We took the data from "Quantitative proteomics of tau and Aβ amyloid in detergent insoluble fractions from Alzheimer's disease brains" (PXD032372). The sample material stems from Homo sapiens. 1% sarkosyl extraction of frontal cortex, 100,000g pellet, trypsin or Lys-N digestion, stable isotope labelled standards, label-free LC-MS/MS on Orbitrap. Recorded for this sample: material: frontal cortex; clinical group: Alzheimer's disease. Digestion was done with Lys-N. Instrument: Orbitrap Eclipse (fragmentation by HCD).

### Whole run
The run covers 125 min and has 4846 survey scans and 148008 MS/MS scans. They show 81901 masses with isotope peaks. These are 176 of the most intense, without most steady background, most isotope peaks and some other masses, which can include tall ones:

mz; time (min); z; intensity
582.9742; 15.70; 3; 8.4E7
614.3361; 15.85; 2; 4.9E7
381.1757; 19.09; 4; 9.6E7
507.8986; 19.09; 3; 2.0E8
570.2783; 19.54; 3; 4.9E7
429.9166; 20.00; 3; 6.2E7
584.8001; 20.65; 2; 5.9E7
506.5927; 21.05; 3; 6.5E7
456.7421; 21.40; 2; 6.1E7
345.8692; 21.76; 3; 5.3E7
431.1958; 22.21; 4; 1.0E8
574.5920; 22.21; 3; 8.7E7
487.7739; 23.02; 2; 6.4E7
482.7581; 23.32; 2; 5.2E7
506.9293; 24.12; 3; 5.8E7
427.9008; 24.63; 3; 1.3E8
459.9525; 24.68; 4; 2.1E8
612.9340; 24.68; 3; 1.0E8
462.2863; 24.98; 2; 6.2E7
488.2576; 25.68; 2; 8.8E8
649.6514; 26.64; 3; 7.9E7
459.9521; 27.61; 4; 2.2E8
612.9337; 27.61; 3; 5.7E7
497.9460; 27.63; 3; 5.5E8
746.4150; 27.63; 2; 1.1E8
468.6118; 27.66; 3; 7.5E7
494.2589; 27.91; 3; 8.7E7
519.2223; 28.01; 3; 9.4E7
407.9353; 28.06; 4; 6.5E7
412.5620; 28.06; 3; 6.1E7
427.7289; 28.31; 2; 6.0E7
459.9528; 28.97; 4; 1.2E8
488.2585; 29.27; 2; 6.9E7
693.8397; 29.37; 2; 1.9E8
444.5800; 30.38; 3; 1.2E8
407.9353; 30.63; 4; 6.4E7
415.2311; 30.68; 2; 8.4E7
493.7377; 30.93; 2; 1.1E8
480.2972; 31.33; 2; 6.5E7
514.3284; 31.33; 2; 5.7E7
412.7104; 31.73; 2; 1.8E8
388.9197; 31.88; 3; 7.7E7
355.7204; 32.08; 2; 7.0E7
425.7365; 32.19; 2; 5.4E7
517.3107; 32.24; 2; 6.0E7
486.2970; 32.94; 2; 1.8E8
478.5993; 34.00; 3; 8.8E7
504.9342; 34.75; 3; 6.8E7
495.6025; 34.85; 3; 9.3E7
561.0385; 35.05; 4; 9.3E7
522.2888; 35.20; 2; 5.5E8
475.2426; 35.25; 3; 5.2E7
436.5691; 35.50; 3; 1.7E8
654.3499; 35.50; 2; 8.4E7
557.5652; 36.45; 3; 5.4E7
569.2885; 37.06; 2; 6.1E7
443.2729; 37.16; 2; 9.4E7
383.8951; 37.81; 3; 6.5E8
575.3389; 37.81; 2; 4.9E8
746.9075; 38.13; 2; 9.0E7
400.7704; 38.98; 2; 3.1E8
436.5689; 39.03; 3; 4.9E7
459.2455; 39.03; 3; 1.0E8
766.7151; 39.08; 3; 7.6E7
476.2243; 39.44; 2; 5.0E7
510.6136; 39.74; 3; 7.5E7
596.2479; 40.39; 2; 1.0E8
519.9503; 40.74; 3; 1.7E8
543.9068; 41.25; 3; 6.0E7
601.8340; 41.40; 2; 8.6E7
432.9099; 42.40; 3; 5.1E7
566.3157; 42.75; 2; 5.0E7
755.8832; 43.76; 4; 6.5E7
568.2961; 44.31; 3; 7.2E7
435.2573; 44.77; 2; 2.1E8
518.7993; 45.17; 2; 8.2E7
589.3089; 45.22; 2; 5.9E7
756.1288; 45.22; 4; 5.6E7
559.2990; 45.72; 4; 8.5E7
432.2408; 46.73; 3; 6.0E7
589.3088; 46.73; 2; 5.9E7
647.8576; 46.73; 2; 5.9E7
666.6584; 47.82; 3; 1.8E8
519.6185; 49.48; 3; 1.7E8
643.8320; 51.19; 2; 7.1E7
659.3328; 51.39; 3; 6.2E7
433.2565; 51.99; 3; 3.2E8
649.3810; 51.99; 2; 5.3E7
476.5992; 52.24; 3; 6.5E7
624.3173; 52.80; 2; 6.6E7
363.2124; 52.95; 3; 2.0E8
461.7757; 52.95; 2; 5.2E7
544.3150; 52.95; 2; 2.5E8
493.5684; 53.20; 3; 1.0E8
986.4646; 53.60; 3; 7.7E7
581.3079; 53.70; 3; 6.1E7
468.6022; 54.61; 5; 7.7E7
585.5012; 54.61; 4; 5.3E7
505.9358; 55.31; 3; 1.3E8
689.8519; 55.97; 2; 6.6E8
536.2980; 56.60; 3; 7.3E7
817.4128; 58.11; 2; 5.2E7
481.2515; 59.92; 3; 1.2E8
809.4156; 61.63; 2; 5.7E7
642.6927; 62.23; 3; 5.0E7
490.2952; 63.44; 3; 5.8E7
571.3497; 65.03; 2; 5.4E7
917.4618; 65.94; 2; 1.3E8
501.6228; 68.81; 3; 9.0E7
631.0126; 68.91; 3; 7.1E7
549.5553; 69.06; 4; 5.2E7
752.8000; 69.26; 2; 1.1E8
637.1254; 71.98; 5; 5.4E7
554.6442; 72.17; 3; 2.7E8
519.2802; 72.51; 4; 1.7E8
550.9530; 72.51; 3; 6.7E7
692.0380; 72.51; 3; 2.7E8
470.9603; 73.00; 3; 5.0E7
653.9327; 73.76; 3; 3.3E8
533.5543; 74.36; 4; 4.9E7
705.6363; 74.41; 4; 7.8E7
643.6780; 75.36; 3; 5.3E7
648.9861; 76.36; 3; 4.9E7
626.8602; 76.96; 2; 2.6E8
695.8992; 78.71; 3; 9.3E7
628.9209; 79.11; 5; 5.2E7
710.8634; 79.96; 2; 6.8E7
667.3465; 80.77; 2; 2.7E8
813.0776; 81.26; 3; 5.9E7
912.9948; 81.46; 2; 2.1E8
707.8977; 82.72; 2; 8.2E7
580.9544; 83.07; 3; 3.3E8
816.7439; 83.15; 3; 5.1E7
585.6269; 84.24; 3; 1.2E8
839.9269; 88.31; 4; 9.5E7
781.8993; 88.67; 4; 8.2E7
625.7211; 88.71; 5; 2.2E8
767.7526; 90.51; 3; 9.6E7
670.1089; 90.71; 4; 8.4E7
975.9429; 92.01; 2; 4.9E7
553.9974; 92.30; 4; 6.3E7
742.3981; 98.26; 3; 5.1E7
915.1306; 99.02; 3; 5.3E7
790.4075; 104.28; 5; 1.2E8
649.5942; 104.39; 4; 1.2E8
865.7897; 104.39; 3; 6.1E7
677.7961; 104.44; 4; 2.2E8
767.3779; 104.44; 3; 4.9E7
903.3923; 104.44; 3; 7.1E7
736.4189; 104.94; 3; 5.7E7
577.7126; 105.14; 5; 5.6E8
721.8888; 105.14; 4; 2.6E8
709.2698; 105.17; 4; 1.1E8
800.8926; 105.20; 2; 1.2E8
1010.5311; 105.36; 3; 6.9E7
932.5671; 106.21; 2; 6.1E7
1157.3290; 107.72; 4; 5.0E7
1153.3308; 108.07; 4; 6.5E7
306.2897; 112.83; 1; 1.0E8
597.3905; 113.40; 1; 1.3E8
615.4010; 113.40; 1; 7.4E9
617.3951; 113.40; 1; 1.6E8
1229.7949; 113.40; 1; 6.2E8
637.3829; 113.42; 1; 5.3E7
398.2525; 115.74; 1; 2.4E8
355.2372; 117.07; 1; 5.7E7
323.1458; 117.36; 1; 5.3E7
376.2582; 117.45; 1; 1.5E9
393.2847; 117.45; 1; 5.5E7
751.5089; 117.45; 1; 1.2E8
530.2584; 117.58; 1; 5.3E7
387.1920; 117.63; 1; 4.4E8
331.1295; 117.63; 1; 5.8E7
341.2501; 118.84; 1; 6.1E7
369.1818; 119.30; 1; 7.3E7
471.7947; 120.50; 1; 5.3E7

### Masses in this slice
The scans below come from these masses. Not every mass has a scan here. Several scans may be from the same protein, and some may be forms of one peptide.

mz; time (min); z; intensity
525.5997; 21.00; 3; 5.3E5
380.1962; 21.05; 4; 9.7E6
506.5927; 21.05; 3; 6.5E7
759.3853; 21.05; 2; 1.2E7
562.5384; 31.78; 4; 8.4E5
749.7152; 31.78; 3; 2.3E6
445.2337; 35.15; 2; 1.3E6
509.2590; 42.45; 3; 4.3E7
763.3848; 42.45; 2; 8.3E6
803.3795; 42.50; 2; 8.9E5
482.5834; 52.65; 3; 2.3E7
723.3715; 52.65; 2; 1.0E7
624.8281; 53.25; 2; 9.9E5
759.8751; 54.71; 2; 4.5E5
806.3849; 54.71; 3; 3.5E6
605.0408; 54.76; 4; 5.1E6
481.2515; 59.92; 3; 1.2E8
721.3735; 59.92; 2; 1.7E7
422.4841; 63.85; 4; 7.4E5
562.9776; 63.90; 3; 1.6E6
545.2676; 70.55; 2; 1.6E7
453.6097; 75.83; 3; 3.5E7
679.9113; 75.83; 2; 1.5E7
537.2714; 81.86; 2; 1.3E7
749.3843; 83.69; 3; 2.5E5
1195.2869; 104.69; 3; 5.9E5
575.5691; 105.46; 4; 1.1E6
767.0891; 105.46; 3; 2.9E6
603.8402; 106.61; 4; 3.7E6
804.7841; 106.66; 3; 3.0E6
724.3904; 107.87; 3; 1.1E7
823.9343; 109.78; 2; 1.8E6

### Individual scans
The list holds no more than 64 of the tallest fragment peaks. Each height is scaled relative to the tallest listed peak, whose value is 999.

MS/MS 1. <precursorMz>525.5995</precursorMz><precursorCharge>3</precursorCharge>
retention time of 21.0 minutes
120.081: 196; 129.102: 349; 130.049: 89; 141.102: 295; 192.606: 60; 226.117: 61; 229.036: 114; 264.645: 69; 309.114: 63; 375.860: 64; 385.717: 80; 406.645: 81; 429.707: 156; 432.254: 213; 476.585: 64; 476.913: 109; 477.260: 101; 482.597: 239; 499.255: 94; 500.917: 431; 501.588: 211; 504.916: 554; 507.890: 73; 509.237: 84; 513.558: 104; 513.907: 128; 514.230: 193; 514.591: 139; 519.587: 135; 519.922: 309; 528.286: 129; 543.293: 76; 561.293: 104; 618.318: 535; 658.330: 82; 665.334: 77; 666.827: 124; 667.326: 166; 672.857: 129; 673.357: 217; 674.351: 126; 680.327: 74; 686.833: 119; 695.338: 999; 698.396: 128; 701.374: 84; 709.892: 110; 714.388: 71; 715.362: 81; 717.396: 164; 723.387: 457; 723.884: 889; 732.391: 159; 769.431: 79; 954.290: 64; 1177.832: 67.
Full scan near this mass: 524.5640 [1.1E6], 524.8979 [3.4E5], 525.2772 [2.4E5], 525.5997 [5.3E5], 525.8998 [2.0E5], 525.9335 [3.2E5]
Potential peptides:
  (+57.02)-KGGSRGEEVGELSRG | 60%
  K(+57.02)GGSRGEEVGELSRG | 5%
From: 2',3'-cyclic-nucleotide 3'-phosphodiesterase (CNP, P09543), if the peptide is right
Fragment matches, taking the likeliest candidate:
mz,ion
432.254,y4
561.293,y5 +E
618.318,y6 +G
717.396,y7 +V
666.827,y13^2+
695.338,y14^2+ +G
543.293,b5
429.707,b8^2+ +GEE
686.833,y14-NH3^2+
226.117,b2-NH3
519.587,p-H2O^3+
519.922,p-NH3^3+
667.326,y13^2+ M+1

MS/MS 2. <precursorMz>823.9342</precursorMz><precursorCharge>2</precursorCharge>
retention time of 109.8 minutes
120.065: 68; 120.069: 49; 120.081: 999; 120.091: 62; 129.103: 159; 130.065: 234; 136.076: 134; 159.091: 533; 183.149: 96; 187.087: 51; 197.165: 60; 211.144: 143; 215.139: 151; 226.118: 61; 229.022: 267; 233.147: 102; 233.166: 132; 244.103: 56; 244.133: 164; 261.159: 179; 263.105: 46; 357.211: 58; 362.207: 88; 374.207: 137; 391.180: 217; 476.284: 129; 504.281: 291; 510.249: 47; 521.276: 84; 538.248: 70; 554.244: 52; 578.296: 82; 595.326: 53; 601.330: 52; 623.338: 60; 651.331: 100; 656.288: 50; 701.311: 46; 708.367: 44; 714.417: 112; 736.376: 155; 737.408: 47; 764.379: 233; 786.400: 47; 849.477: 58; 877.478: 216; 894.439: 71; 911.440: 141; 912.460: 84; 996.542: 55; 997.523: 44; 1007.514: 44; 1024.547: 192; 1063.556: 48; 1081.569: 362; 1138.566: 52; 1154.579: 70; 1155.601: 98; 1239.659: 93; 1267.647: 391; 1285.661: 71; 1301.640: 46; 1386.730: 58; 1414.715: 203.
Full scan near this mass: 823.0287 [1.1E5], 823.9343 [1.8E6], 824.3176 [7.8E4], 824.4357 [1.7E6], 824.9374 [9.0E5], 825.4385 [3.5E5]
Potential peptides:
  KDFLPLYFGWFLT | 99%
From: 2',3'-cyclic-nucleotide 3'-phosphodiesterase (CNP, P09543)
Fragment matches:
mz,ion
120.065,y1 +T
233.147,y2 +L
504.281,b4
601.330,b5 +P
714.417,b6 +L
877.478,b7 +Y
1024.547,b8 +F
1081.569,b9 +G
1267.647,b10 +W
1414.715,b11 +F
215.139,y2-H2O
362.207,y3-H2O
226.118,b2-H2O
1007.514,b8-NH3
1063.556,b9-H2O
476.284,a4
1239.659,a10
183.149,LP-CO internal
211.144,LP internal
233.166,FL-CO internal
261.159,FL internal
374.207,PLY internal
521.276,PLYF internal
578.296,PLYFG internal
764.379,PLYFGW internal
120.081,imm. F
136.076,imm. Y
159.091,imm. W

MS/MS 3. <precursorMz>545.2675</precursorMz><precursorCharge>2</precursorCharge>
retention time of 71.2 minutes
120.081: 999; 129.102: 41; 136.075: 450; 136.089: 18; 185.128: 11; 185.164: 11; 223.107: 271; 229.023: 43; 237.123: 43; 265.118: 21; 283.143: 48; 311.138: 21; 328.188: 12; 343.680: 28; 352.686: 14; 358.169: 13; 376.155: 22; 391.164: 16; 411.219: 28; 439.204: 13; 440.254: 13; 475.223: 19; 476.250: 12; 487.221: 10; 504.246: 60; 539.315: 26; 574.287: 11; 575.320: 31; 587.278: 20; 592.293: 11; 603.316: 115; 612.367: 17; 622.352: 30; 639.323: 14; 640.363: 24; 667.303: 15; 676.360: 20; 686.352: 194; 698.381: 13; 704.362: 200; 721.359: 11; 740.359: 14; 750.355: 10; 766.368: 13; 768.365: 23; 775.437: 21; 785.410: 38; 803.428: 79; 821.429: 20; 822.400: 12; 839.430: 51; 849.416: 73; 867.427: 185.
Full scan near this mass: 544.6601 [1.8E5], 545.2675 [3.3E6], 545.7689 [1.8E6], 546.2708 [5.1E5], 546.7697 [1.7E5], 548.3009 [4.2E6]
Potential peptides:
  KM(+15.99)DLVTYFG | 99%
From: 2',3'-cyclic-nucleotide 3'-phosphodiesterase (CNP, P09543)
Fragment matches:
mz,ion
223.107,y2 +FG
487.221,y4 +TY
391.164,b3 +KM(+15.99)D
504.246,b4 +L
603.316,b5 +V
704.362,b6 +T
352.686,b6^2+
867.427,b7 +Y
539.315,b5-CH4SO
640.363,b6-CH4SO
686.352,b6-H2O
343.680,b6-H2O^2+
803.428,b7-CH4SO
849.416,b7-H2O
476.250,a4
575.320,a5
839.430,a7
237.123,TY-CO internal
265.118,TY internal
283.143,YF-CO internal
311.138,YF internal
328.188,DLV internal
376.155,M(+15.99)DL internal
475.223,M(+15.99)DLV internal
120.081,imm. F
136.075,imm. Y

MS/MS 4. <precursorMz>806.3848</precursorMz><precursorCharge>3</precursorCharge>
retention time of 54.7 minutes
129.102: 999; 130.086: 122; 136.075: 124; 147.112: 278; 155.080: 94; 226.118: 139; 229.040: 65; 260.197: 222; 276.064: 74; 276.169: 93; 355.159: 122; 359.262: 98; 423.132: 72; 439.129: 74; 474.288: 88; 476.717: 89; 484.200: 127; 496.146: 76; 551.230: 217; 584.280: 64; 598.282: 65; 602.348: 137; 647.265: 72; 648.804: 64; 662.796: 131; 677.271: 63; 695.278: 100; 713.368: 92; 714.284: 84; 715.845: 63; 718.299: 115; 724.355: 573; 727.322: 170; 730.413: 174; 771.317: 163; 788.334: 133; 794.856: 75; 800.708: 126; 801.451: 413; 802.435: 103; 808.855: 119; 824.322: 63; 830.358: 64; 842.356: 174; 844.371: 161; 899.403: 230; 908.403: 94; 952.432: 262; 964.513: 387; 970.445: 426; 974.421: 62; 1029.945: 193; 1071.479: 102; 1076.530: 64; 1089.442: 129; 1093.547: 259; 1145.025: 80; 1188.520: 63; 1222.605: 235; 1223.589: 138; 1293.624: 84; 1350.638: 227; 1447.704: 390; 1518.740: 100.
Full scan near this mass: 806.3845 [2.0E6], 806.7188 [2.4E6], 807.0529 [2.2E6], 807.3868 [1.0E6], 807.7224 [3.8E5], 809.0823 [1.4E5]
Potential peptides:
  KFC(+57.02)DYGKAPGAEEYAQQDVLK | 99%
From: 2',3'-cyclic-nucleotide 3'-phosphodiesterase (CNP, P09543)
Fragment matches:
mz,ion
147.112,y1 +K
260.197,y2 +L
359.262,y3 +V
474.288,y4 +D
602.348,y5 +Q
730.413,y6 +Q
801.451,y7 +A
964.513,y8 +Y
1093.547,y9 +E
1222.605,y10 +E
1293.624,y11 +A
1350.638,y12 +G
1447.704,y13 +P
724.355,y13^2+
1518.740,y14 +A
1071.479,y19^2+
1145.025,y20^2+ +F
276.169,b2 +KF
551.230,b4 +C(+57.02)D
714.284,b5 +Y
771.317,b6 +G
899.403,b7 +K
970.445,b8 +A
598.282,b11^2+ +PGA
662.796,b12^2+ +E
727.322,b13^2+ +E
808.855,b14^2+ +Y
844.371,b15^2+ +A
908.403,b16^2+ +Q
1029.945,b18^2+ +QD
129.102,y1-H2O
130.086,y1-NH3
1076.530,y9-NH3
715.845,y13-NH3^2+
952.432,b8-H2O
476.717,b8-H2O^2+
800.708,p-NH3^3+
155.080,PG internal
226.118,APG internal
276.064,C(+57.02)D internal
355.159,PGAE internal
423.132,FC(+57.02)D internal
439.129,C(+57.02)DY internal
484.200,PGAEE internal
496.146,C(+57.02)DYG internal
647.265,PGAEEY internal
136.075,imm. Y

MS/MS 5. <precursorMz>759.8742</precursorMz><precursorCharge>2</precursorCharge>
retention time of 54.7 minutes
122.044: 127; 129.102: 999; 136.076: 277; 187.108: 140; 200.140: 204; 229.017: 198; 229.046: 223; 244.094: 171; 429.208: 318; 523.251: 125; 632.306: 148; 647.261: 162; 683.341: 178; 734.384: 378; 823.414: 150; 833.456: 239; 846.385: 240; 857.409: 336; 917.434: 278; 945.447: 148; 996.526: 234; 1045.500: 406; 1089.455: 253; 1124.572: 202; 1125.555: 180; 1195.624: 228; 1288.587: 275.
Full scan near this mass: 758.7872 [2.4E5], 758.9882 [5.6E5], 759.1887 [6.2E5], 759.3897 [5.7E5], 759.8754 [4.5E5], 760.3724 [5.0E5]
Potential peptides:
  KAPGAEEYAQQDVL | 90%
From: 2',3'-cyclic-nucleotide 3'-phosphodiesterase (CNP, P09543)
Fragment matches:
mz,ion
200.140,b2 +KA
683.341,b7
846.385,b8 +Y
917.434,b9 +A
1045.500,b10 +Q
523.251,b10^2+
1288.587,b12 +QD
136.076,imm. Y

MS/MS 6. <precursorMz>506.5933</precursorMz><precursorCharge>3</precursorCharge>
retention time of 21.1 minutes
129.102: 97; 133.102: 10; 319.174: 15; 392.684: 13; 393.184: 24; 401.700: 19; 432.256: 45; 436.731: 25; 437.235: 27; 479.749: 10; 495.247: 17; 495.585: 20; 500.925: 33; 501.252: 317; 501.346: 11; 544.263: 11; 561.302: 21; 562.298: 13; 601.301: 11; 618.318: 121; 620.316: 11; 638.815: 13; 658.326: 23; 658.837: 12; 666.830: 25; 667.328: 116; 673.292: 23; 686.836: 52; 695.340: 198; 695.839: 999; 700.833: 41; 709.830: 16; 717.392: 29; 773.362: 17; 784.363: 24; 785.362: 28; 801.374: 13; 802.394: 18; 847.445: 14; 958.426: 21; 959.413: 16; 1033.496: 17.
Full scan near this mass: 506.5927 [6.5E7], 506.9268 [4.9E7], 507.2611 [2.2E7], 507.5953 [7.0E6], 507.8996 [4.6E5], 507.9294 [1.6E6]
Potential peptides:
  KGGSRGEEVGELSRG | 99%
From: 2',3'-cyclic-nucleotide 3'-phosphodiesterase (CNP, P09543)
Fragment matches:
mz,ion
319.174,y3 +SRG
432.256,y4 +L
561.302,y5 +E
618.318,y6 +G
717.392,y7 +V
666.830,y13^2+
695.340,y14^2+ +G
801.374,b8
544.263,y5-NH3
601.301,y6-NH3
658.326,y13-NH3^2+
686.836,y14-NH3^2+
784.363,b8-NH3
392.684,b8-NH3^2+
500.925,p-NH3^3+

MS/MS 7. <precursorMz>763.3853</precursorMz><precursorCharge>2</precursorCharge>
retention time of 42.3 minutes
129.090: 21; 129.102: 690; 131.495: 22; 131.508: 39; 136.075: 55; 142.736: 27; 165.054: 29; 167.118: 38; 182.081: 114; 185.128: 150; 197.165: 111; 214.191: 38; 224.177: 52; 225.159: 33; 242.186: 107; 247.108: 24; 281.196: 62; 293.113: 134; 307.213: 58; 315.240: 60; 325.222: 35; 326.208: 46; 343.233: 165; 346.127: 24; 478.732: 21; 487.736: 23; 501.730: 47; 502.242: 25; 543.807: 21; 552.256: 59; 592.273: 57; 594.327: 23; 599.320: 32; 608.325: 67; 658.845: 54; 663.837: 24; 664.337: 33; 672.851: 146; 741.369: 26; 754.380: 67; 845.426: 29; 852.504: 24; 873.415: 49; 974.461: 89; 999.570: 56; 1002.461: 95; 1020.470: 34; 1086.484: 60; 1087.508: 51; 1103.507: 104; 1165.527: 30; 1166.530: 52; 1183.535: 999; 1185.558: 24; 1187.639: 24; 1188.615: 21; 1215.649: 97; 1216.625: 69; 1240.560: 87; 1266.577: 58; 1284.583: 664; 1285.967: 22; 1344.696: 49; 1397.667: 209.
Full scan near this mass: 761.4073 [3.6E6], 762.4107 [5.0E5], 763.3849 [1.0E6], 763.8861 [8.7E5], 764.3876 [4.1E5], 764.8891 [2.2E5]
Potential peptides:
  KITPGARGAFSEEY | 99%
From: 2',3'-cyclic-nucleotide 3'-phosphodiesterase (CNP, P09543)
Fragment matches:
mz,ion
182.081,y1 +Y
1086.484,y10
1183.535,y11 +P
592.273,y11^2+
1284.583,y12 +T
1397.667,y13 +I
242.186,b2 +KI
343.233,b3 +T
852.504,b9
999.570,b10 +F
543.807,b11^2+ +S
1215.649,b12 +E
608.325,b12^2+
1344.696,b13 +E
672.851,b13^2+
293.113,y2-H2O
1165.527,y11-H2O
1266.577,y12-H2O
224.177,b2-H2O
225.159,b2-NH3
325.222,b3-H2O
326.208,b3-NH3
599.320,b12-H2O^2+
663.837,b13-H2O^2+
664.337,b13-NH3^2+
214.191,a2
315.240,a3
754.380,p-H2O^2+
346.127,SEE internal
136.075,imm. Y

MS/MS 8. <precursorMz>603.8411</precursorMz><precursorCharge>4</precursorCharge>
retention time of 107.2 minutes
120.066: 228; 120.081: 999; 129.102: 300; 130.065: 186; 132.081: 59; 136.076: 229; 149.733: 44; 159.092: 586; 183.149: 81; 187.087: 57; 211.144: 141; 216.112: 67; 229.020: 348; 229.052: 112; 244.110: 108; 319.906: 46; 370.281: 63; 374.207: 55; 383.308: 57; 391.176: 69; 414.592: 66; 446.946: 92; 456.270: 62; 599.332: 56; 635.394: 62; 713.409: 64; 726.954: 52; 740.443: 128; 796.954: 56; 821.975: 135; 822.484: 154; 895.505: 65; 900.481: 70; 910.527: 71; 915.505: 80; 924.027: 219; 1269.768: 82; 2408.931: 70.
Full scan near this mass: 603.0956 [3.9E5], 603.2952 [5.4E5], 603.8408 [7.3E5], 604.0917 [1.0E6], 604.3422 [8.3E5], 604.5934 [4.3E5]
Potential peptides:
  KLKPGLEKDFLPLYFGWFLT | 90%
From: 2',3'-cyclic-nucleotide 3'-phosphodiesterase (CNP, P09543)
Fragment matches:
mz,ion
120.066,y1 +T
370.281,b3 +KLK
1269.768,b11
635.394,b11^2+
456.270,b12^3+ +P
740.443,b13^2+ +L
821.975,b14^2+ +Y
895.505,b15^2+ +F
924.027,b16^2+ +G
915.505,b16-NH3^2+
599.332,p-H2O^4+
183.149,LP-CO internal
211.144,LP internal
216.112,GW-CO internal
244.110,GW internal
374.207,PLY internal
391.176,FGW internal
120.081,imm. F
136.076,imm. Y
159.092,imm. W
822.484,b14^2+ M+1

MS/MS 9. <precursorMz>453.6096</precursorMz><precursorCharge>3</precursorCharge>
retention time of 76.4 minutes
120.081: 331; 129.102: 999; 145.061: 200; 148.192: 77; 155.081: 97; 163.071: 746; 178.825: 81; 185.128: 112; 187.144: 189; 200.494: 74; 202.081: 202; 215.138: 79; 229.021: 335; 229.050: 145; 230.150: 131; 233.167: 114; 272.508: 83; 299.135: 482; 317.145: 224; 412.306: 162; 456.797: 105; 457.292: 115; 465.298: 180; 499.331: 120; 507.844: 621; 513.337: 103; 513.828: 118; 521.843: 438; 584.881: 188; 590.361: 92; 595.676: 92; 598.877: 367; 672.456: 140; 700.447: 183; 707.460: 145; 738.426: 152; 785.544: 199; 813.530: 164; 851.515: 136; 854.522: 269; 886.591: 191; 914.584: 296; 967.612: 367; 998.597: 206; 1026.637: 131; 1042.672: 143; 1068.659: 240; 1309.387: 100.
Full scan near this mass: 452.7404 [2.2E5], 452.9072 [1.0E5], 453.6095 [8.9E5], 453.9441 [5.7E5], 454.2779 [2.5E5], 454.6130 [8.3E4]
Potential peptides:
  KTLFILRGLPGSG | 90%
From: 2',3'-cyclic-nucleotide 3'-phosphodiesterase (CNP, P09543)
Fragment matches:
mz,ion
163.071,y2 +SG
317.145,y4 +PG
230.150,b2 +KT
465.298,b8^2+
1042.672,b9 +L
521.843,b9^2+
598.877,b11^2+ +PG
145.061,y2-H2O
202.081,y3-H2O
299.135,y4-H2O
738.426,y8-H2O
851.515,y9-H2O
590.361,b11-NH3^2+
120.081,imm. F

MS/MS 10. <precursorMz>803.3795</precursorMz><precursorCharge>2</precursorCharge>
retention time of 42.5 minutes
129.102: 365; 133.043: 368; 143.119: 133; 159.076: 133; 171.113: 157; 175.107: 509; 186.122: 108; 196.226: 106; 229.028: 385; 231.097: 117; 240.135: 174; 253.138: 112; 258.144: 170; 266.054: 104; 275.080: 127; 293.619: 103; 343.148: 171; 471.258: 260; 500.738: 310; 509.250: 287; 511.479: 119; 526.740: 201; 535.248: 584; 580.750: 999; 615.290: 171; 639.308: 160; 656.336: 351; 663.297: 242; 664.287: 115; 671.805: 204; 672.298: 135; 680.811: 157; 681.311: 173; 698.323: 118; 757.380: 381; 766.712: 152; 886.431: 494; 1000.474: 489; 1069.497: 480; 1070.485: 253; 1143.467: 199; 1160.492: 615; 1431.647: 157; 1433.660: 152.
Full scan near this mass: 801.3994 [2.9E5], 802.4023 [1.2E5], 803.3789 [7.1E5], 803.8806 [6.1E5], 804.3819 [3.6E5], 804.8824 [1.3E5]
Potential peptides:
  KENVNATENC(+57.02)ISAVG | 99%
From: Importin-5 (IPO5, O00410)
Fragment matches:
mz,ion
175.107,y2 +VG
258.144,b2 +KE
471.258,b4 +NV
656.336,b6 +NA
757.380,b7 +T
886.431,b8 +E
1000.474,b9 +N
500.738,b9^2+
1160.492,b10 +C(+57.02)
580.750,b10^2+
680.811,b12^2+ +IS
1431.647,b13 +A
240.135,b2-H2O
639.308,b6-NH3
1143.467,b10-NH3
671.805,b12-H2O^2+
672.298,b12-NH3^2+
143.119,AV-CO internal
159.076,SA internal
171.113,AV internal
231.097,TE internal
275.080,NC(+57.02) internal
133.043,imm. C(cam)
681.311,b12^2+ M+1

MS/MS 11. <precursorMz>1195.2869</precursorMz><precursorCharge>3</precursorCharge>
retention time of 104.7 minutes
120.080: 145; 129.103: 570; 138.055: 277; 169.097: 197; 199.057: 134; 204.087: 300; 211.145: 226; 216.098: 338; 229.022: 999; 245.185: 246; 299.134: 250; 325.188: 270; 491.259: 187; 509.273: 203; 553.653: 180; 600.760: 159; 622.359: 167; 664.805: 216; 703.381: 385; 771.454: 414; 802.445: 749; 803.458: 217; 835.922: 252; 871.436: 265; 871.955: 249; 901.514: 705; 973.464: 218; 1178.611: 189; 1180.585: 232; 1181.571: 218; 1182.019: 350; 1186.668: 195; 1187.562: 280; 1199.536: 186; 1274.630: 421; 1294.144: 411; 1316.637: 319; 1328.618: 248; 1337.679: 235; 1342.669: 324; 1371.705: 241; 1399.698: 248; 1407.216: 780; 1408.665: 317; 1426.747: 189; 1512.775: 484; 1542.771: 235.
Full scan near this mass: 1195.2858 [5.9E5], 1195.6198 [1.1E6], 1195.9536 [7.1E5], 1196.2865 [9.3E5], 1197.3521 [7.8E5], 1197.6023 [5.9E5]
Potential peptides:
  KC(+57.02)STLLVVGDNSPAVEAVVEC(+57.02)NSRLNPINTTLL | 90%
From: Protein NDRG3 (NDRG3, Q9UGV2)
Fragment matches:
mz,ion
245.185,y2 +LL
771.454,y7
703.381,b6
802.445,b7 +V
901.514,b8 +V
1274.630,b12
1371.705,b13 +P
835.922,b16^2+ +AVE
871.436,b17^2+ +A
1407.216,b26^2+
299.134,NSP internal
325.188,LNP internal

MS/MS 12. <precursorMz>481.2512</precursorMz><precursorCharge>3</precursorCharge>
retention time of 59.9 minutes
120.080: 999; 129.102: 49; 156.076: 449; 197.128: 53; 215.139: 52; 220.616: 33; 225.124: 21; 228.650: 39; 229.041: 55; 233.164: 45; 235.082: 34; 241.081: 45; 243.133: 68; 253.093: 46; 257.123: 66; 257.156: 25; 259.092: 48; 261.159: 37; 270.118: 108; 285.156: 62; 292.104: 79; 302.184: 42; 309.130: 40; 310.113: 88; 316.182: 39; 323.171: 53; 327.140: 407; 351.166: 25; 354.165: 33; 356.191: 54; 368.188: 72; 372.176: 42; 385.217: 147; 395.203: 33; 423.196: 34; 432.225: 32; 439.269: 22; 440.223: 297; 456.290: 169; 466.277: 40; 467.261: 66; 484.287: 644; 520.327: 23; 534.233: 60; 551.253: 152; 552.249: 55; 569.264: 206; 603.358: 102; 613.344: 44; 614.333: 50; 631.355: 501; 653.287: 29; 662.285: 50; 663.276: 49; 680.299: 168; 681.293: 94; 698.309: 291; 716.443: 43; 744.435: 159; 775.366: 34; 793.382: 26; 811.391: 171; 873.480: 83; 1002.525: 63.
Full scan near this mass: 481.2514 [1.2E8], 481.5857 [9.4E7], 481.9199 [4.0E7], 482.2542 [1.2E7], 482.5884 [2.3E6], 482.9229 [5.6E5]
Potential peptides:
  KAGQVFLEELGNH | 99%
From: 2',3'-cyclic-nucleotide 3'-phosphodiesterase (CNP, P09543)
Fragment matches:
mz,ion
156.076,y1 +H
270.118,y2 +N
327.140,y3 +G
440.223,y4 +L
220.616,y4^2+
569.264,y5 +E
698.309,y6 +E
811.391,y7 +L
385.217,b4
484.287,b5 +V
631.355,b6 +F
316.182,b6^2+
744.435,b7 +L
873.480,b8 +E
1002.525,b9 +E
253.093,y2-NH3
309.130,y3-H2O
310.113,y3-NH3
423.196,y4-NH3
551.253,y5-H2O
680.299,y6-H2O
793.382,y7-H2O
120.080,b3-H2O^2+
368.188,b4-NH3
466.277,b5-H2O
467.261,b5-NH3
613.344,b6-H2O
614.333,b6-NH3
456.290,a5
603.358,a6
716.443,a7
215.139,LE-CO internal
225.124,LE-H2O internal
233.164,FL-CO internal
241.081,EE-H2O internal
243.133,LE internal
257.123,AGQ internal
259.092,EE internal
261.159,FL internal
285.156,GQV internal
354.165,LEE-H2O internal
356.191,AGQV internal
372.176,LEE internal
432.225,GQVF internal

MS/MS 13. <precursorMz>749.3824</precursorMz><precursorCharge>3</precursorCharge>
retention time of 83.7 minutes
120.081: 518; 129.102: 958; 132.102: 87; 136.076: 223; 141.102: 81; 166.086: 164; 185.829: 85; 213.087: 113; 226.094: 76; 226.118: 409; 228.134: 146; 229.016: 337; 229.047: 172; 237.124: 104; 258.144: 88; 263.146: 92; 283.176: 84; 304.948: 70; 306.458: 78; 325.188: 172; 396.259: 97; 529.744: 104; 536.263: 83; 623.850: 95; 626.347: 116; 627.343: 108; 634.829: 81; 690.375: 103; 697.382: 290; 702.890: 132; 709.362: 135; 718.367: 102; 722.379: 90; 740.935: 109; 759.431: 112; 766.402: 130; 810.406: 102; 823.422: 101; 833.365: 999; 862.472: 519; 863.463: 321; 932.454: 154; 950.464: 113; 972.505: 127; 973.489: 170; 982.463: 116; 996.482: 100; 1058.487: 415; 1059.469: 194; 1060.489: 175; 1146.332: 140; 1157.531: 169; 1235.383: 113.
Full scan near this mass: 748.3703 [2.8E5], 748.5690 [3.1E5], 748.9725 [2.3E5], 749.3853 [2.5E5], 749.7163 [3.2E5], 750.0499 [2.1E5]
Potential peptides:
  KMADC(+57.02)GGLPQVVQPGKLTEAF | 90%
From: Protein NDRG3 (NDRG3, Q9UGV2)
Fragment matches:
mz,ion
166.086,y1 +F
237.124,y2 +A
862.472,y8
833.365,b8
1058.487,b10 +PQ
529.744,b10^2+
1157.531,b11 +V
690.375,y6-H2O
972.505,y9-H2O
973.489,y9-NH3
228.134,GGL internal
283.176,PGK internal
325.188,PQV internal
396.259,PGKL internal
120.081,imm. F

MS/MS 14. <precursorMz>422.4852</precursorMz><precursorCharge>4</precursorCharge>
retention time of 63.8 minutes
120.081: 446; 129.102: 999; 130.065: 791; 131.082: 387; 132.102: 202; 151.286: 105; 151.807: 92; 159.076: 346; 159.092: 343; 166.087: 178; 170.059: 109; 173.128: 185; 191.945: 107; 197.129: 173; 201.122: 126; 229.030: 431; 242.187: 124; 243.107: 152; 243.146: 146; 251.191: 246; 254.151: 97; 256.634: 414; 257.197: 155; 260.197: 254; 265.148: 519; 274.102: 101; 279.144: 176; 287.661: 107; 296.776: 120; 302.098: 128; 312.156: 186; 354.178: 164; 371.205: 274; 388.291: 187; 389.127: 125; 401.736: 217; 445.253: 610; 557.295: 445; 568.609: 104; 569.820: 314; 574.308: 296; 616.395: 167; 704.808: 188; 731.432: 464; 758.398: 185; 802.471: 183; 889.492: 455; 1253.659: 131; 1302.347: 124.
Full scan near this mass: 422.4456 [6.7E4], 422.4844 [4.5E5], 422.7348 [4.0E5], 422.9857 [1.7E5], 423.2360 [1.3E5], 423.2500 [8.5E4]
Potential peptides:
  KNQWQLSADDLKKL | 99%
From: 2',3'-cyclic-nucleotide 3'-phosphodiesterase (CNP, P09543)
Fragment matches:
mz,ion
132.102,y1 +L
260.197,y2 +K
388.291,y3 +K
251.191,y4^2+ +L
616.395,y5 +D
731.432,y6 +D
802.471,y7 +A
401.736,y7^2+
889.492,y8 +S
445.253,y8^2+
243.146,b2 +KN
371.205,b3 +Q
279.144,b4^2+ +W
242.187,y2-H2O
354.178,b3-NH3
274.102,SAD internal
302.098,ADD internal
389.127,SADD internal
159.092,imm. W

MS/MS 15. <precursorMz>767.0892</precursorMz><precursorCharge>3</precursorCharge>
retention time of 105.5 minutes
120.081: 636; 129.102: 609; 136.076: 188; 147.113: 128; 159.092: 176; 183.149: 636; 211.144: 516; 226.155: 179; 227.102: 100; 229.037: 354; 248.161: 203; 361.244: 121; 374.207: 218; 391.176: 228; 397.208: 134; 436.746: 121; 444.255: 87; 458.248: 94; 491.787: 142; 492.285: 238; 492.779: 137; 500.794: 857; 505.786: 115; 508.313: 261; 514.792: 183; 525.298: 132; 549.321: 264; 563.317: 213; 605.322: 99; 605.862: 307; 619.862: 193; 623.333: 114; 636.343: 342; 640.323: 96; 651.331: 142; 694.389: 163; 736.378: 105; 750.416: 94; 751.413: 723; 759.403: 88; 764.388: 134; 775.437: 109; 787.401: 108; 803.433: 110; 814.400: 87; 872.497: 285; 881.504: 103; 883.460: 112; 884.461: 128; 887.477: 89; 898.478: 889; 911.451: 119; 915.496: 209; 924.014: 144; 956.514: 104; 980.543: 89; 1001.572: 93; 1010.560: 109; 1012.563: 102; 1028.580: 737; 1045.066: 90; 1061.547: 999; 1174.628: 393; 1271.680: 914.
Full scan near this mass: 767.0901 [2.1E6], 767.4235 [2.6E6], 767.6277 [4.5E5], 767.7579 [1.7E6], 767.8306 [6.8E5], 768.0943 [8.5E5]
Potential peptides:
  KPGLEKDFLPLYFGWFLTK | 99%
From: 2',3'-cyclic-nucleotide 3'-phosphodiesterase (CNP, P09543)
Fragment matches:
mz,ion
147.113,y1 +K
248.161,y2 +T
361.244,y3 +L
508.313,y4 +F
694.389,y5 +W
751.413,y6 +G
898.478,y7 +F
1061.547,y8 +Y
1174.628,y9 +L
1271.680,y10 +P
636.343,y10^2+
226.155,b2 +KP
525.298,b5 +GLE
915.496,b8 +KDF
458.248,b8^2+
1028.580,b9 +L
514.792,b9^2+
563.317,b10^2+ +P
619.862,b11^2+ +L
803.433,b14^2+ +YFG
129.102,y1-H2O
750.416,b7-H2O
1010.560,b9-H2O
505.786,b9-H2O^2+
887.477,b15-H2O^2+
183.149,LP-CO internal
211.144,LP internal
374.207,PLY internal
391.176,FGW internal
397.208,PGLE internal
120.081,imm. F
136.076,imm. Y
159.092,imm. W

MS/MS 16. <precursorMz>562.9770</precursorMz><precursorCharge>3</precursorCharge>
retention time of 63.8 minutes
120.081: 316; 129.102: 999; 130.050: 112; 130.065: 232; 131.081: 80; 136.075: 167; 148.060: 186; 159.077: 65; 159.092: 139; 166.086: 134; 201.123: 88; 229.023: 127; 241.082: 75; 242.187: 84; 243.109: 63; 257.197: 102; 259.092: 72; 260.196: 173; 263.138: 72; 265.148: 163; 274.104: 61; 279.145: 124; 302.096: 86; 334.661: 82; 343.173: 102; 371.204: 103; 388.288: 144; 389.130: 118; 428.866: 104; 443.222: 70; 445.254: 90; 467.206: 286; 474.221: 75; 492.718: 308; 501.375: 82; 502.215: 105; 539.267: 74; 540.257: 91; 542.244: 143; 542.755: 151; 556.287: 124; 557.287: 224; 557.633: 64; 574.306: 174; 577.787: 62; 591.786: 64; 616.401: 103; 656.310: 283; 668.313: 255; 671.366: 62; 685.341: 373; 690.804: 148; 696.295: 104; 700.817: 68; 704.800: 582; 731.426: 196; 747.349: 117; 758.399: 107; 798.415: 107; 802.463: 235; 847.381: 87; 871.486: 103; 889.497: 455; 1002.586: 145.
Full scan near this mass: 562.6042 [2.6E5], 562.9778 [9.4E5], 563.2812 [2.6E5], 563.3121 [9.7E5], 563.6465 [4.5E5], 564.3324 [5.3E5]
The same neutral mass as scan 14, at another charge and at about the same time. The peaks in common include that scan's b4^2+, y2, y3, y5, y6, y7, y8 and y8^2+.
Potential peptides:
  KNQWQLSADDLKKL | 99%
From: 2',3'-cyclic-nucleotide 3'-phosphodiesterase (CNP, P09543)
Fragment matches:
mz,ion
260.196,y2 +KL
388.288,y3 +K
501.375,y4 +L
616.401,y5 +D
731.426,y6 +D
802.463,y7 +A
889.497,y8 +S
445.254,y8^2+
1002.586,y9 +L
371.204,b3 +KNQ
557.287,b4 +W
279.145,b4^2+
685.341,b5 +Q
343.173,b5^2+
798.415,b6 +L
242.187,y2-H2O
871.486,y8-H2O
539.267,b4-H2O
540.257,b4-NH3
668.313,b5-NH3
334.661,b5-NH3^2+
274.104,SAD internal
302.096,ADD internal
389.130,SADD internal
556.287,QWQL internal
159.092,imm. W

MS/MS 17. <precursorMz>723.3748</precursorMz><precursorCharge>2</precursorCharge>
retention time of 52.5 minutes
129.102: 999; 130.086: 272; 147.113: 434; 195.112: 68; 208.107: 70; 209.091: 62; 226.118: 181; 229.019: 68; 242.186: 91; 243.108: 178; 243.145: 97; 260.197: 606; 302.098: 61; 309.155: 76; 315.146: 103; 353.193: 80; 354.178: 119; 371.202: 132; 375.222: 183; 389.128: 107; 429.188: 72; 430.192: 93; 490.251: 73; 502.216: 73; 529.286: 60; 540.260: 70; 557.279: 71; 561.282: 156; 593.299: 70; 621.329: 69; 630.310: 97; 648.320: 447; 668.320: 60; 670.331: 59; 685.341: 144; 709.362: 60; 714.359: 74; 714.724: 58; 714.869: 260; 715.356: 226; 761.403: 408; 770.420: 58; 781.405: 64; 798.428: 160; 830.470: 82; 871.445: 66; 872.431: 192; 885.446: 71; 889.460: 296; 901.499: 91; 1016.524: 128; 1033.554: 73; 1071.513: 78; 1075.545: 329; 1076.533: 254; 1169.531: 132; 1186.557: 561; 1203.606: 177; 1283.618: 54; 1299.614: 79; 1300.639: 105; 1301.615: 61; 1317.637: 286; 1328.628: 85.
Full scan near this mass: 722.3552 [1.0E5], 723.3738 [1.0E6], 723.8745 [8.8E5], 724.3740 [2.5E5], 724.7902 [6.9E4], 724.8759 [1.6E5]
Against scan 16, the neutral mass is about 241.17 Da lighter. The peaks in common include that scan's b3, b4, b5 and b6. Shifted by that mass: that scan's y3 to 147.113 (y1 here), y4 to 260.197 (y2 here), y5 to 375.222 (y3 here), y6 to 490.251 (y4 here), y7 to 561.282 (y5 here).
Potential peptides:
  KNQWQLSADDLK | 99%
From: 2',3'-cyclic-nucleotide 3'-phosphodiesterase (CNP, P09543)
Fragment matches:
mz,ion
147.113,y1 +K
260.197,y2 +L
375.222,y3 +D
490.251,y4 +D
561.282,y5 +A
648.320,y6 +S
761.403,y7 +L
889.460,y8 +Q
1075.545,y9 +W
1203.606,y10 +Q
1317.637,y11 +N
243.145,b2 +KN
371.202,b3 +Q
557.279,b4 +W
685.341,b5 +Q
798.428,b6 +L
885.446,b7 +S
1071.513,b9 +AD
1186.557,b10 +D
1299.614,b11 +L
129.102,y1-H2O
130.086,y1-NH3
242.186,y2-H2O
630.310,y6-H2O
871.445,y8-H2O
872.431,y8-NH3
593.299,y10-H2O^2+
226.118,b2-NH3
353.193,b3-H2O
354.178,b3-NH3
540.260,b4-NH3
668.320,b5-NH3
781.405,b6-NH3
1169.531,b10-NH3
529.286,a4
714.359,p-H2O^2+
714.869,p-NH3^2+
243.108,NQ internal
302.098,ADD internal
315.146,QW internal
389.128,SADD internal
429.188,NQW internal

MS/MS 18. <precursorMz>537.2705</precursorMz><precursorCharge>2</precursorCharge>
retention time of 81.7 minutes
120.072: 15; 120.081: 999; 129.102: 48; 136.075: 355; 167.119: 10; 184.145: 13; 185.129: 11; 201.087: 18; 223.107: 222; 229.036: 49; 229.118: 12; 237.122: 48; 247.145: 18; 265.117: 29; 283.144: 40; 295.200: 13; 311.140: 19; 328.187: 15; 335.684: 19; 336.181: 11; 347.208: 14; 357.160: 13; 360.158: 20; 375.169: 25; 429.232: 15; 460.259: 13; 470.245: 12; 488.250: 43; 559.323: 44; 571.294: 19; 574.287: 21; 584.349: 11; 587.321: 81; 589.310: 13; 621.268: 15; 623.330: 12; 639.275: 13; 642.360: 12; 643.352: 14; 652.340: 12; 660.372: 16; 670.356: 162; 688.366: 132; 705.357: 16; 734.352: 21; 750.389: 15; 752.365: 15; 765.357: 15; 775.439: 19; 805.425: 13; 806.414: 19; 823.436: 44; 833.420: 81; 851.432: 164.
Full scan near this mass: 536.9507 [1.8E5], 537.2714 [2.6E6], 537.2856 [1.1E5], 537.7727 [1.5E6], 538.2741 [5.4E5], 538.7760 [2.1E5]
Against scan 3, the neutral mass is about 15.99 Da lighter. Recurring here: that scan's y2. Shifted by that mass: scan 3's b3 to 375.169, b4 to 488.250, b5 to 587.321, b6 to 688.366, b7 to 851.432.
Potential peptides:
  KMDLVTYFG | 99%
From: 2',3'-cyclic-nucleotide 3'-phosphodiesterase (CNP, P09543)
Fragment matches:
mz,ion
223.107,y2 +FG
375.169,b3 +KMD
488.250,b4 +L
587.321,b5 +V
688.366,b6 +T
851.432,b7 +Y
357.160,b3-H2O
470.245,b4-H2O
670.356,b6-H2O
335.684,b6-H2O^2+
833.420,b7-H2O
460.259,a4
559.323,a5
660.372,a6
823.436,a7
229.118,DL internal
237.122,TY-CO internal
265.117,TY internal
283.144,YF-CO internal
311.140,YF internal
328.187,DLV internal
360.158,MDL internal
429.232,DLVT internal
120.081,imm. F
136.075,imm. Y

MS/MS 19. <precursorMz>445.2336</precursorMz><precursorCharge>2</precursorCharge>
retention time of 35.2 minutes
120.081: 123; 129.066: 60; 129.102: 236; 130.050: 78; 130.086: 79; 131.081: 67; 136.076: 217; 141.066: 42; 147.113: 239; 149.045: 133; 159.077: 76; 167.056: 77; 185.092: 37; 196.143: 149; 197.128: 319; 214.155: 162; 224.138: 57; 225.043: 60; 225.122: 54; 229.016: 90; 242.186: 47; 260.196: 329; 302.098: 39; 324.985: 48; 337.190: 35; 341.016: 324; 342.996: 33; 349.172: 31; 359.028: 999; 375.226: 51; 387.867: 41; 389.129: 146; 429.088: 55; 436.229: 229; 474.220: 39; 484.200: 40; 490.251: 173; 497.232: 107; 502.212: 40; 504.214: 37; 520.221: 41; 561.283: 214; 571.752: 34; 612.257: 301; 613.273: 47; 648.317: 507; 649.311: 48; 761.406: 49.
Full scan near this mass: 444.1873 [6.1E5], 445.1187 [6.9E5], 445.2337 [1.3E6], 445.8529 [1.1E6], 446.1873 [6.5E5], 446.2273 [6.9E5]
Relative to scan 17, the neutral mass is about 556.28 Da lighter. The peaks in common include scan 17's y1, y2, y3, y4, y5, y6 and y7.
Potential peptides:
  QLSADDLK | 99%
From: 2',3'-cyclic-nucleotide 3'-phosphodiesterase (CNP, P09543)
Fragment matches:
mz,ion
147.113,y1 +K
260.196,y2 +L
375.226,y3 +D
490.251,y4 +D
561.283,y5 +A
648.317,y6 +S
761.406,y7 +L
129.102,y1-H2O
130.086,y1-NH3
242.186,y2-H2O
224.138,b2-H2O
225.122,b2-NH3
497.232,b5-H2O
612.257,b6-H2O
214.155,a2
436.229,p-H2O^2+
302.098,ADD internal
389.129,SADD internal

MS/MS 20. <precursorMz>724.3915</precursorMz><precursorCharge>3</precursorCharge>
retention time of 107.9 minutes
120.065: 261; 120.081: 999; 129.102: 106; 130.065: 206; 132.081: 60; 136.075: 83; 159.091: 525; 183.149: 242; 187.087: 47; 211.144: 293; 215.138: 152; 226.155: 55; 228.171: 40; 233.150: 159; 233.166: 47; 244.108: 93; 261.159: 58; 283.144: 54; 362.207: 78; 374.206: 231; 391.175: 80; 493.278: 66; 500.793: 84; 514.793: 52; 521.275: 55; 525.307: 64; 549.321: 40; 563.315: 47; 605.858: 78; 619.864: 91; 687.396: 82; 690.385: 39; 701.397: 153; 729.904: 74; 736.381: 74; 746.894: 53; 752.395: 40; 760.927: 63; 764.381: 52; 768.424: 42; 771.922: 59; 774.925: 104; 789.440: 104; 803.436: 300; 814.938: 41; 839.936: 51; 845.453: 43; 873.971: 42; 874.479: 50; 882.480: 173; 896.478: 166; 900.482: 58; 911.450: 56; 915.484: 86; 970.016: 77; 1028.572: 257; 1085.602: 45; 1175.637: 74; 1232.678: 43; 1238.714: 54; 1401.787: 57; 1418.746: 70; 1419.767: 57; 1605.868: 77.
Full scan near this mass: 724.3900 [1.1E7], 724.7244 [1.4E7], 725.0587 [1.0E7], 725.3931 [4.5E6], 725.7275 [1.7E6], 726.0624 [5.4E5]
Relative to scan 15, this peptide measures about 128.09 Da lighter. The peaks in common include that scan's b2, b5, b8, b9, b9^2+, b10^2+, b11^2+ and b14^2+. Moved by the same mass: that scan's y2 to 120.065 (y1 here), y3 to 233.150 (y2 here).
Potential peptides:
  KPGLEKDFLPLYFGWFLT | 99%
From: 2',3'-cyclic-nucleotide 3'-phosphodiesterase (CNP, P09543)
Fragment matches:
mz,ion
120.065,y1 +T
233.150,y2 +L
226.155,b2 +KP
525.307,b5 +GLE
768.424,b7 +KD
915.484,b8 +F
1028.572,b9 +L
514.793,b9^2+
563.315,b10^2+ +P
1238.714,b11 +L
619.864,b11^2+
1401.787,b12 +Y
701.397,b12^2+
774.925,b13^2+ +F
1605.868,b14 +G
803.436,b14^2+
896.478,b15^2+ +W
970.016,b16^2+ +F
215.138,y2-H2O
362.207,y3-H2O
814.938,y13-H2O^2+
183.149,LP-CO internal
211.144,LP internal
233.166,FL-CO internal
244.108,GW internal
261.159,FL internal
374.206,PLY internal
391.175,FGW internal
521.275,PLYF internal
764.381,PLYFGW internal
120.081,imm. F
136.075,imm. Y
159.091,imm. W

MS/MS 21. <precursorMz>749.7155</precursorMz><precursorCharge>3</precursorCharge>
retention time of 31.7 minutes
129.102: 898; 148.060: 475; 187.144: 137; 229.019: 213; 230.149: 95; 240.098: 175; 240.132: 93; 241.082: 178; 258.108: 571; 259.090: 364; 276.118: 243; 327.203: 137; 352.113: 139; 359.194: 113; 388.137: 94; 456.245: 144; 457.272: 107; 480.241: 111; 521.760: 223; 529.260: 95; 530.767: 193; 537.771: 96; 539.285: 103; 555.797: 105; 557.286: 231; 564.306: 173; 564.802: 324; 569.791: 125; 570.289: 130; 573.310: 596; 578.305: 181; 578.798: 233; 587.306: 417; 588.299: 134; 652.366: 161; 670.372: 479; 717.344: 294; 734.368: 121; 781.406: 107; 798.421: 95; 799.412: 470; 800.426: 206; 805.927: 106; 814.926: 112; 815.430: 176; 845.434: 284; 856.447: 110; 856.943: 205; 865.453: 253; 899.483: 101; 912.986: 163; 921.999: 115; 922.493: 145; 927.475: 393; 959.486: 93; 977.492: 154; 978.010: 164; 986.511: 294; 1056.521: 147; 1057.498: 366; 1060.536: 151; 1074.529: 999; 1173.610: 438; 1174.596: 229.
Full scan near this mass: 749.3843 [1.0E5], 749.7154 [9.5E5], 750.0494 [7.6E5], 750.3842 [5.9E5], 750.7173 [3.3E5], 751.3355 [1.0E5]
Potential peptides:
  KTETQEKNTLPTKETIEQE | 99%
From: Thymosin beta-10 (TMSB10, P63313)
Fragment matches:
mz,ion
148.060,y1 +E
276.118,y2 +Q
977.492,y8
1074.529,y9 +P
537.771,y9^2+
230.149,b2 +KT
359.194,b3 +E
588.299,b5 +TQ
717.344,b6 +E
845.434,b7 +K
959.486,b8 +N
480.241,b8^2+
1060.536,b9 +T
530.767,b9^2+
1173.610,b10 +L
587.306,b10^2+
814.926,b14^2+
865.453,b15^2+ +T
921.999,b16^2+ +I
986.511,b17^2+ +E
258.108,y2-H2O
259.090,y2-NH3
388.137,y3-NH3
1056.521,y9-H2O
1057.498,y9-NH3
529.260,y9-NH3^2+
570.289,b5-H2O
521.760,b9-H2O^2+
578.305,b10-H2O^2+
578.798,b10-NH3^2+
805.927,b14-H2O^2+
856.447,b15-H2O^2+
856.943,b15-NH3^2+
912.986,b16-H2O^2+
978.010,b17-NH3^2+
327.203,PTK internal
456.245,PTKE internal
670.372,PTKETI internal
815.430,b14^2+ M+1
922.493,b16^2+ M+1

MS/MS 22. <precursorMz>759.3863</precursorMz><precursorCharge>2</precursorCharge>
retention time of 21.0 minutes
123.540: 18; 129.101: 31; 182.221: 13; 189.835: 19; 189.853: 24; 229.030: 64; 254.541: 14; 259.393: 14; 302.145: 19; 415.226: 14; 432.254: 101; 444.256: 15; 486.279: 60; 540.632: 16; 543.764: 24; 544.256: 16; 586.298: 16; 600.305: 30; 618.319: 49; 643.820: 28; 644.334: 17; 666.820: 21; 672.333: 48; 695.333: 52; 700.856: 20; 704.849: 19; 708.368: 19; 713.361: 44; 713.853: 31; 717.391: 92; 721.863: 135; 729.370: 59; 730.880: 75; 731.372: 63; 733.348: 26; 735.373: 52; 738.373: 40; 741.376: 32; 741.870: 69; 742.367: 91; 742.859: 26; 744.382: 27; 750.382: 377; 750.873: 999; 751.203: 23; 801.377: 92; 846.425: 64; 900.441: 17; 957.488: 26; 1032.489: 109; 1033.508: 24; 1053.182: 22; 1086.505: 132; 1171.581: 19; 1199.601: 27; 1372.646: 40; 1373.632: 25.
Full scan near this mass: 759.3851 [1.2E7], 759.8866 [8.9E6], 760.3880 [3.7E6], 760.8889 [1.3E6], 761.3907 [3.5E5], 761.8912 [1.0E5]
Same neutral mass as scan 6, at another charge and at about the same time. Shared peaks include scan 6's b8, y4, y6, y7, y13^2+ and y14^2+.
Potential peptides:
  KGGSRGEEVGELSRG | 99%
From: 2',3'-cyclic-nucleotide 3'-phosphodiesterase (CNP, P09543)
Fragment matches:
mz,ion
432.254,y4
618.319,y6 +GE
717.391,y7 +V
846.425,y8 +E
1032.489,y10 +GE
666.820,y13^2+ +GSR
695.333,y14^2+ +G
486.279,b5
672.333,b7 +GE
801.377,b8 +E
900.441,b9 +V
957.488,b10 +G
1086.505,b11 +E
543.764,b11^2+
1199.601,b12 +L
600.305,b12^2+
643.820,b13^2+ +S
721.863,b14^2+ +R
302.145,y3-NH3
415.226,y4-NH3
1171.581,y11-NH3
586.298,y11-NH3^2+
1372.646,y14-NH3
713.361,b14-NH3^2+
750.382,p-H2O^2+
750.873,p-NH3^2+

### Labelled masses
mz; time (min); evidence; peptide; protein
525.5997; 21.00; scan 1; (+57.02)-KGGSRGEEVGELSRG (uncertain); CNP, if the peptide is right
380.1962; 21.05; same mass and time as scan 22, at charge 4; KGGSRGEEVGELSRG; CNP
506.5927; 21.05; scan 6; KGGSRGEEVGELSRG; CNP
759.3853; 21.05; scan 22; KGGSRGEEVGELSRG; CNP
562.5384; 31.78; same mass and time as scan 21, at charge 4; KTETQEKNTLPTKETIEQE; TMSB10
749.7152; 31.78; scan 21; KTETQEKNTLPTKETIEQE; TMSB10
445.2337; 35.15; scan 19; QLSADDLK; CNP
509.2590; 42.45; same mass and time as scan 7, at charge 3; KITPGARGAFSEEY; CNP
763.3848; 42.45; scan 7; KITPGARGAFSEEY; CNP
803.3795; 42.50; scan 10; KENVNATENC(+57.02)ISAVG; IPO5
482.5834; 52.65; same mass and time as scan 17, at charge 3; KNQWQLSADDLK; CNP
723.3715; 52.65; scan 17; KNQWQLSADDLK; CNP
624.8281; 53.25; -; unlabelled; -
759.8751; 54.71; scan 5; KAPGAEEYAQQDVL; CNP
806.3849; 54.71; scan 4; KFC(+57.02)DYGKAPGAEEYAQQDVLK; CNP
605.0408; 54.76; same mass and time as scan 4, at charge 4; KFC(+57.02)DYGKAPGAEEYAQQDVLK; CNP
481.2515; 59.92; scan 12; KAGQVFLEELGNH; CNP
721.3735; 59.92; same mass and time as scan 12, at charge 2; KAGQVFLEELGNH; CNP
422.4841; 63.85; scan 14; KNQWQLSADDLKKL; CNP
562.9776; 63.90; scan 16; KNQWQLSADDLKKL; CNP
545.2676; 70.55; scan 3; KM(+15.99)DLVTYFG; CNP
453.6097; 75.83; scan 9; KTLFILRGLPGSG; CNP
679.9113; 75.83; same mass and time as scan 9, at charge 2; KTLFILRGLPGSG; CNP
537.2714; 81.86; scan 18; KMDLVTYFG; CNP
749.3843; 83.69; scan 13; KMADC(+57.02)GGLPQVVQPGKLTEAF; NDRG3
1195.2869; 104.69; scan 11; KC(+57.02)STLLVVGDNSPAVEAVVEC(+57.02)NSRLNPINTTLL; NDRG3
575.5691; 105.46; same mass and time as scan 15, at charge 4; KPGLEKDFLPLYFGWFLTK; CNP
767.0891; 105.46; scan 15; KPGLEKDFLPLYFGWFLTK; CNP
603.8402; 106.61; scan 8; KLKPGLEKDFLPLYFGWFLT; CNP
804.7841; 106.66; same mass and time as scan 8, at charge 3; KLKPGLEKDFLPLYFGWFLT; CNP
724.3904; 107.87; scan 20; KPGLEKDFLPLYFGWFLT; CNP
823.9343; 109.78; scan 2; KDFLPLYFGWFLT; CNP

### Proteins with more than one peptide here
- Scans 2, 3, 4, 5, 6, 7, 8, 9, 12, 14, 15, 16, 17, 18, 19, 20 and 22: 14 peptides of 2',3'-cyclic-nucleotide 3'-phosphodiesterase (CNP, P09543). These scans cover residues 50-62, 87-100, 164-196, 204-216, 235-243, 255-275 and 356-370 of its 421 residues. Scan 1 may belong here too.
- Scans 11 and 13: 2 peptides of Protein NDRG3 (NDRG3, Q9UGV2). These scans cover residues 253-306 of its 375 residues.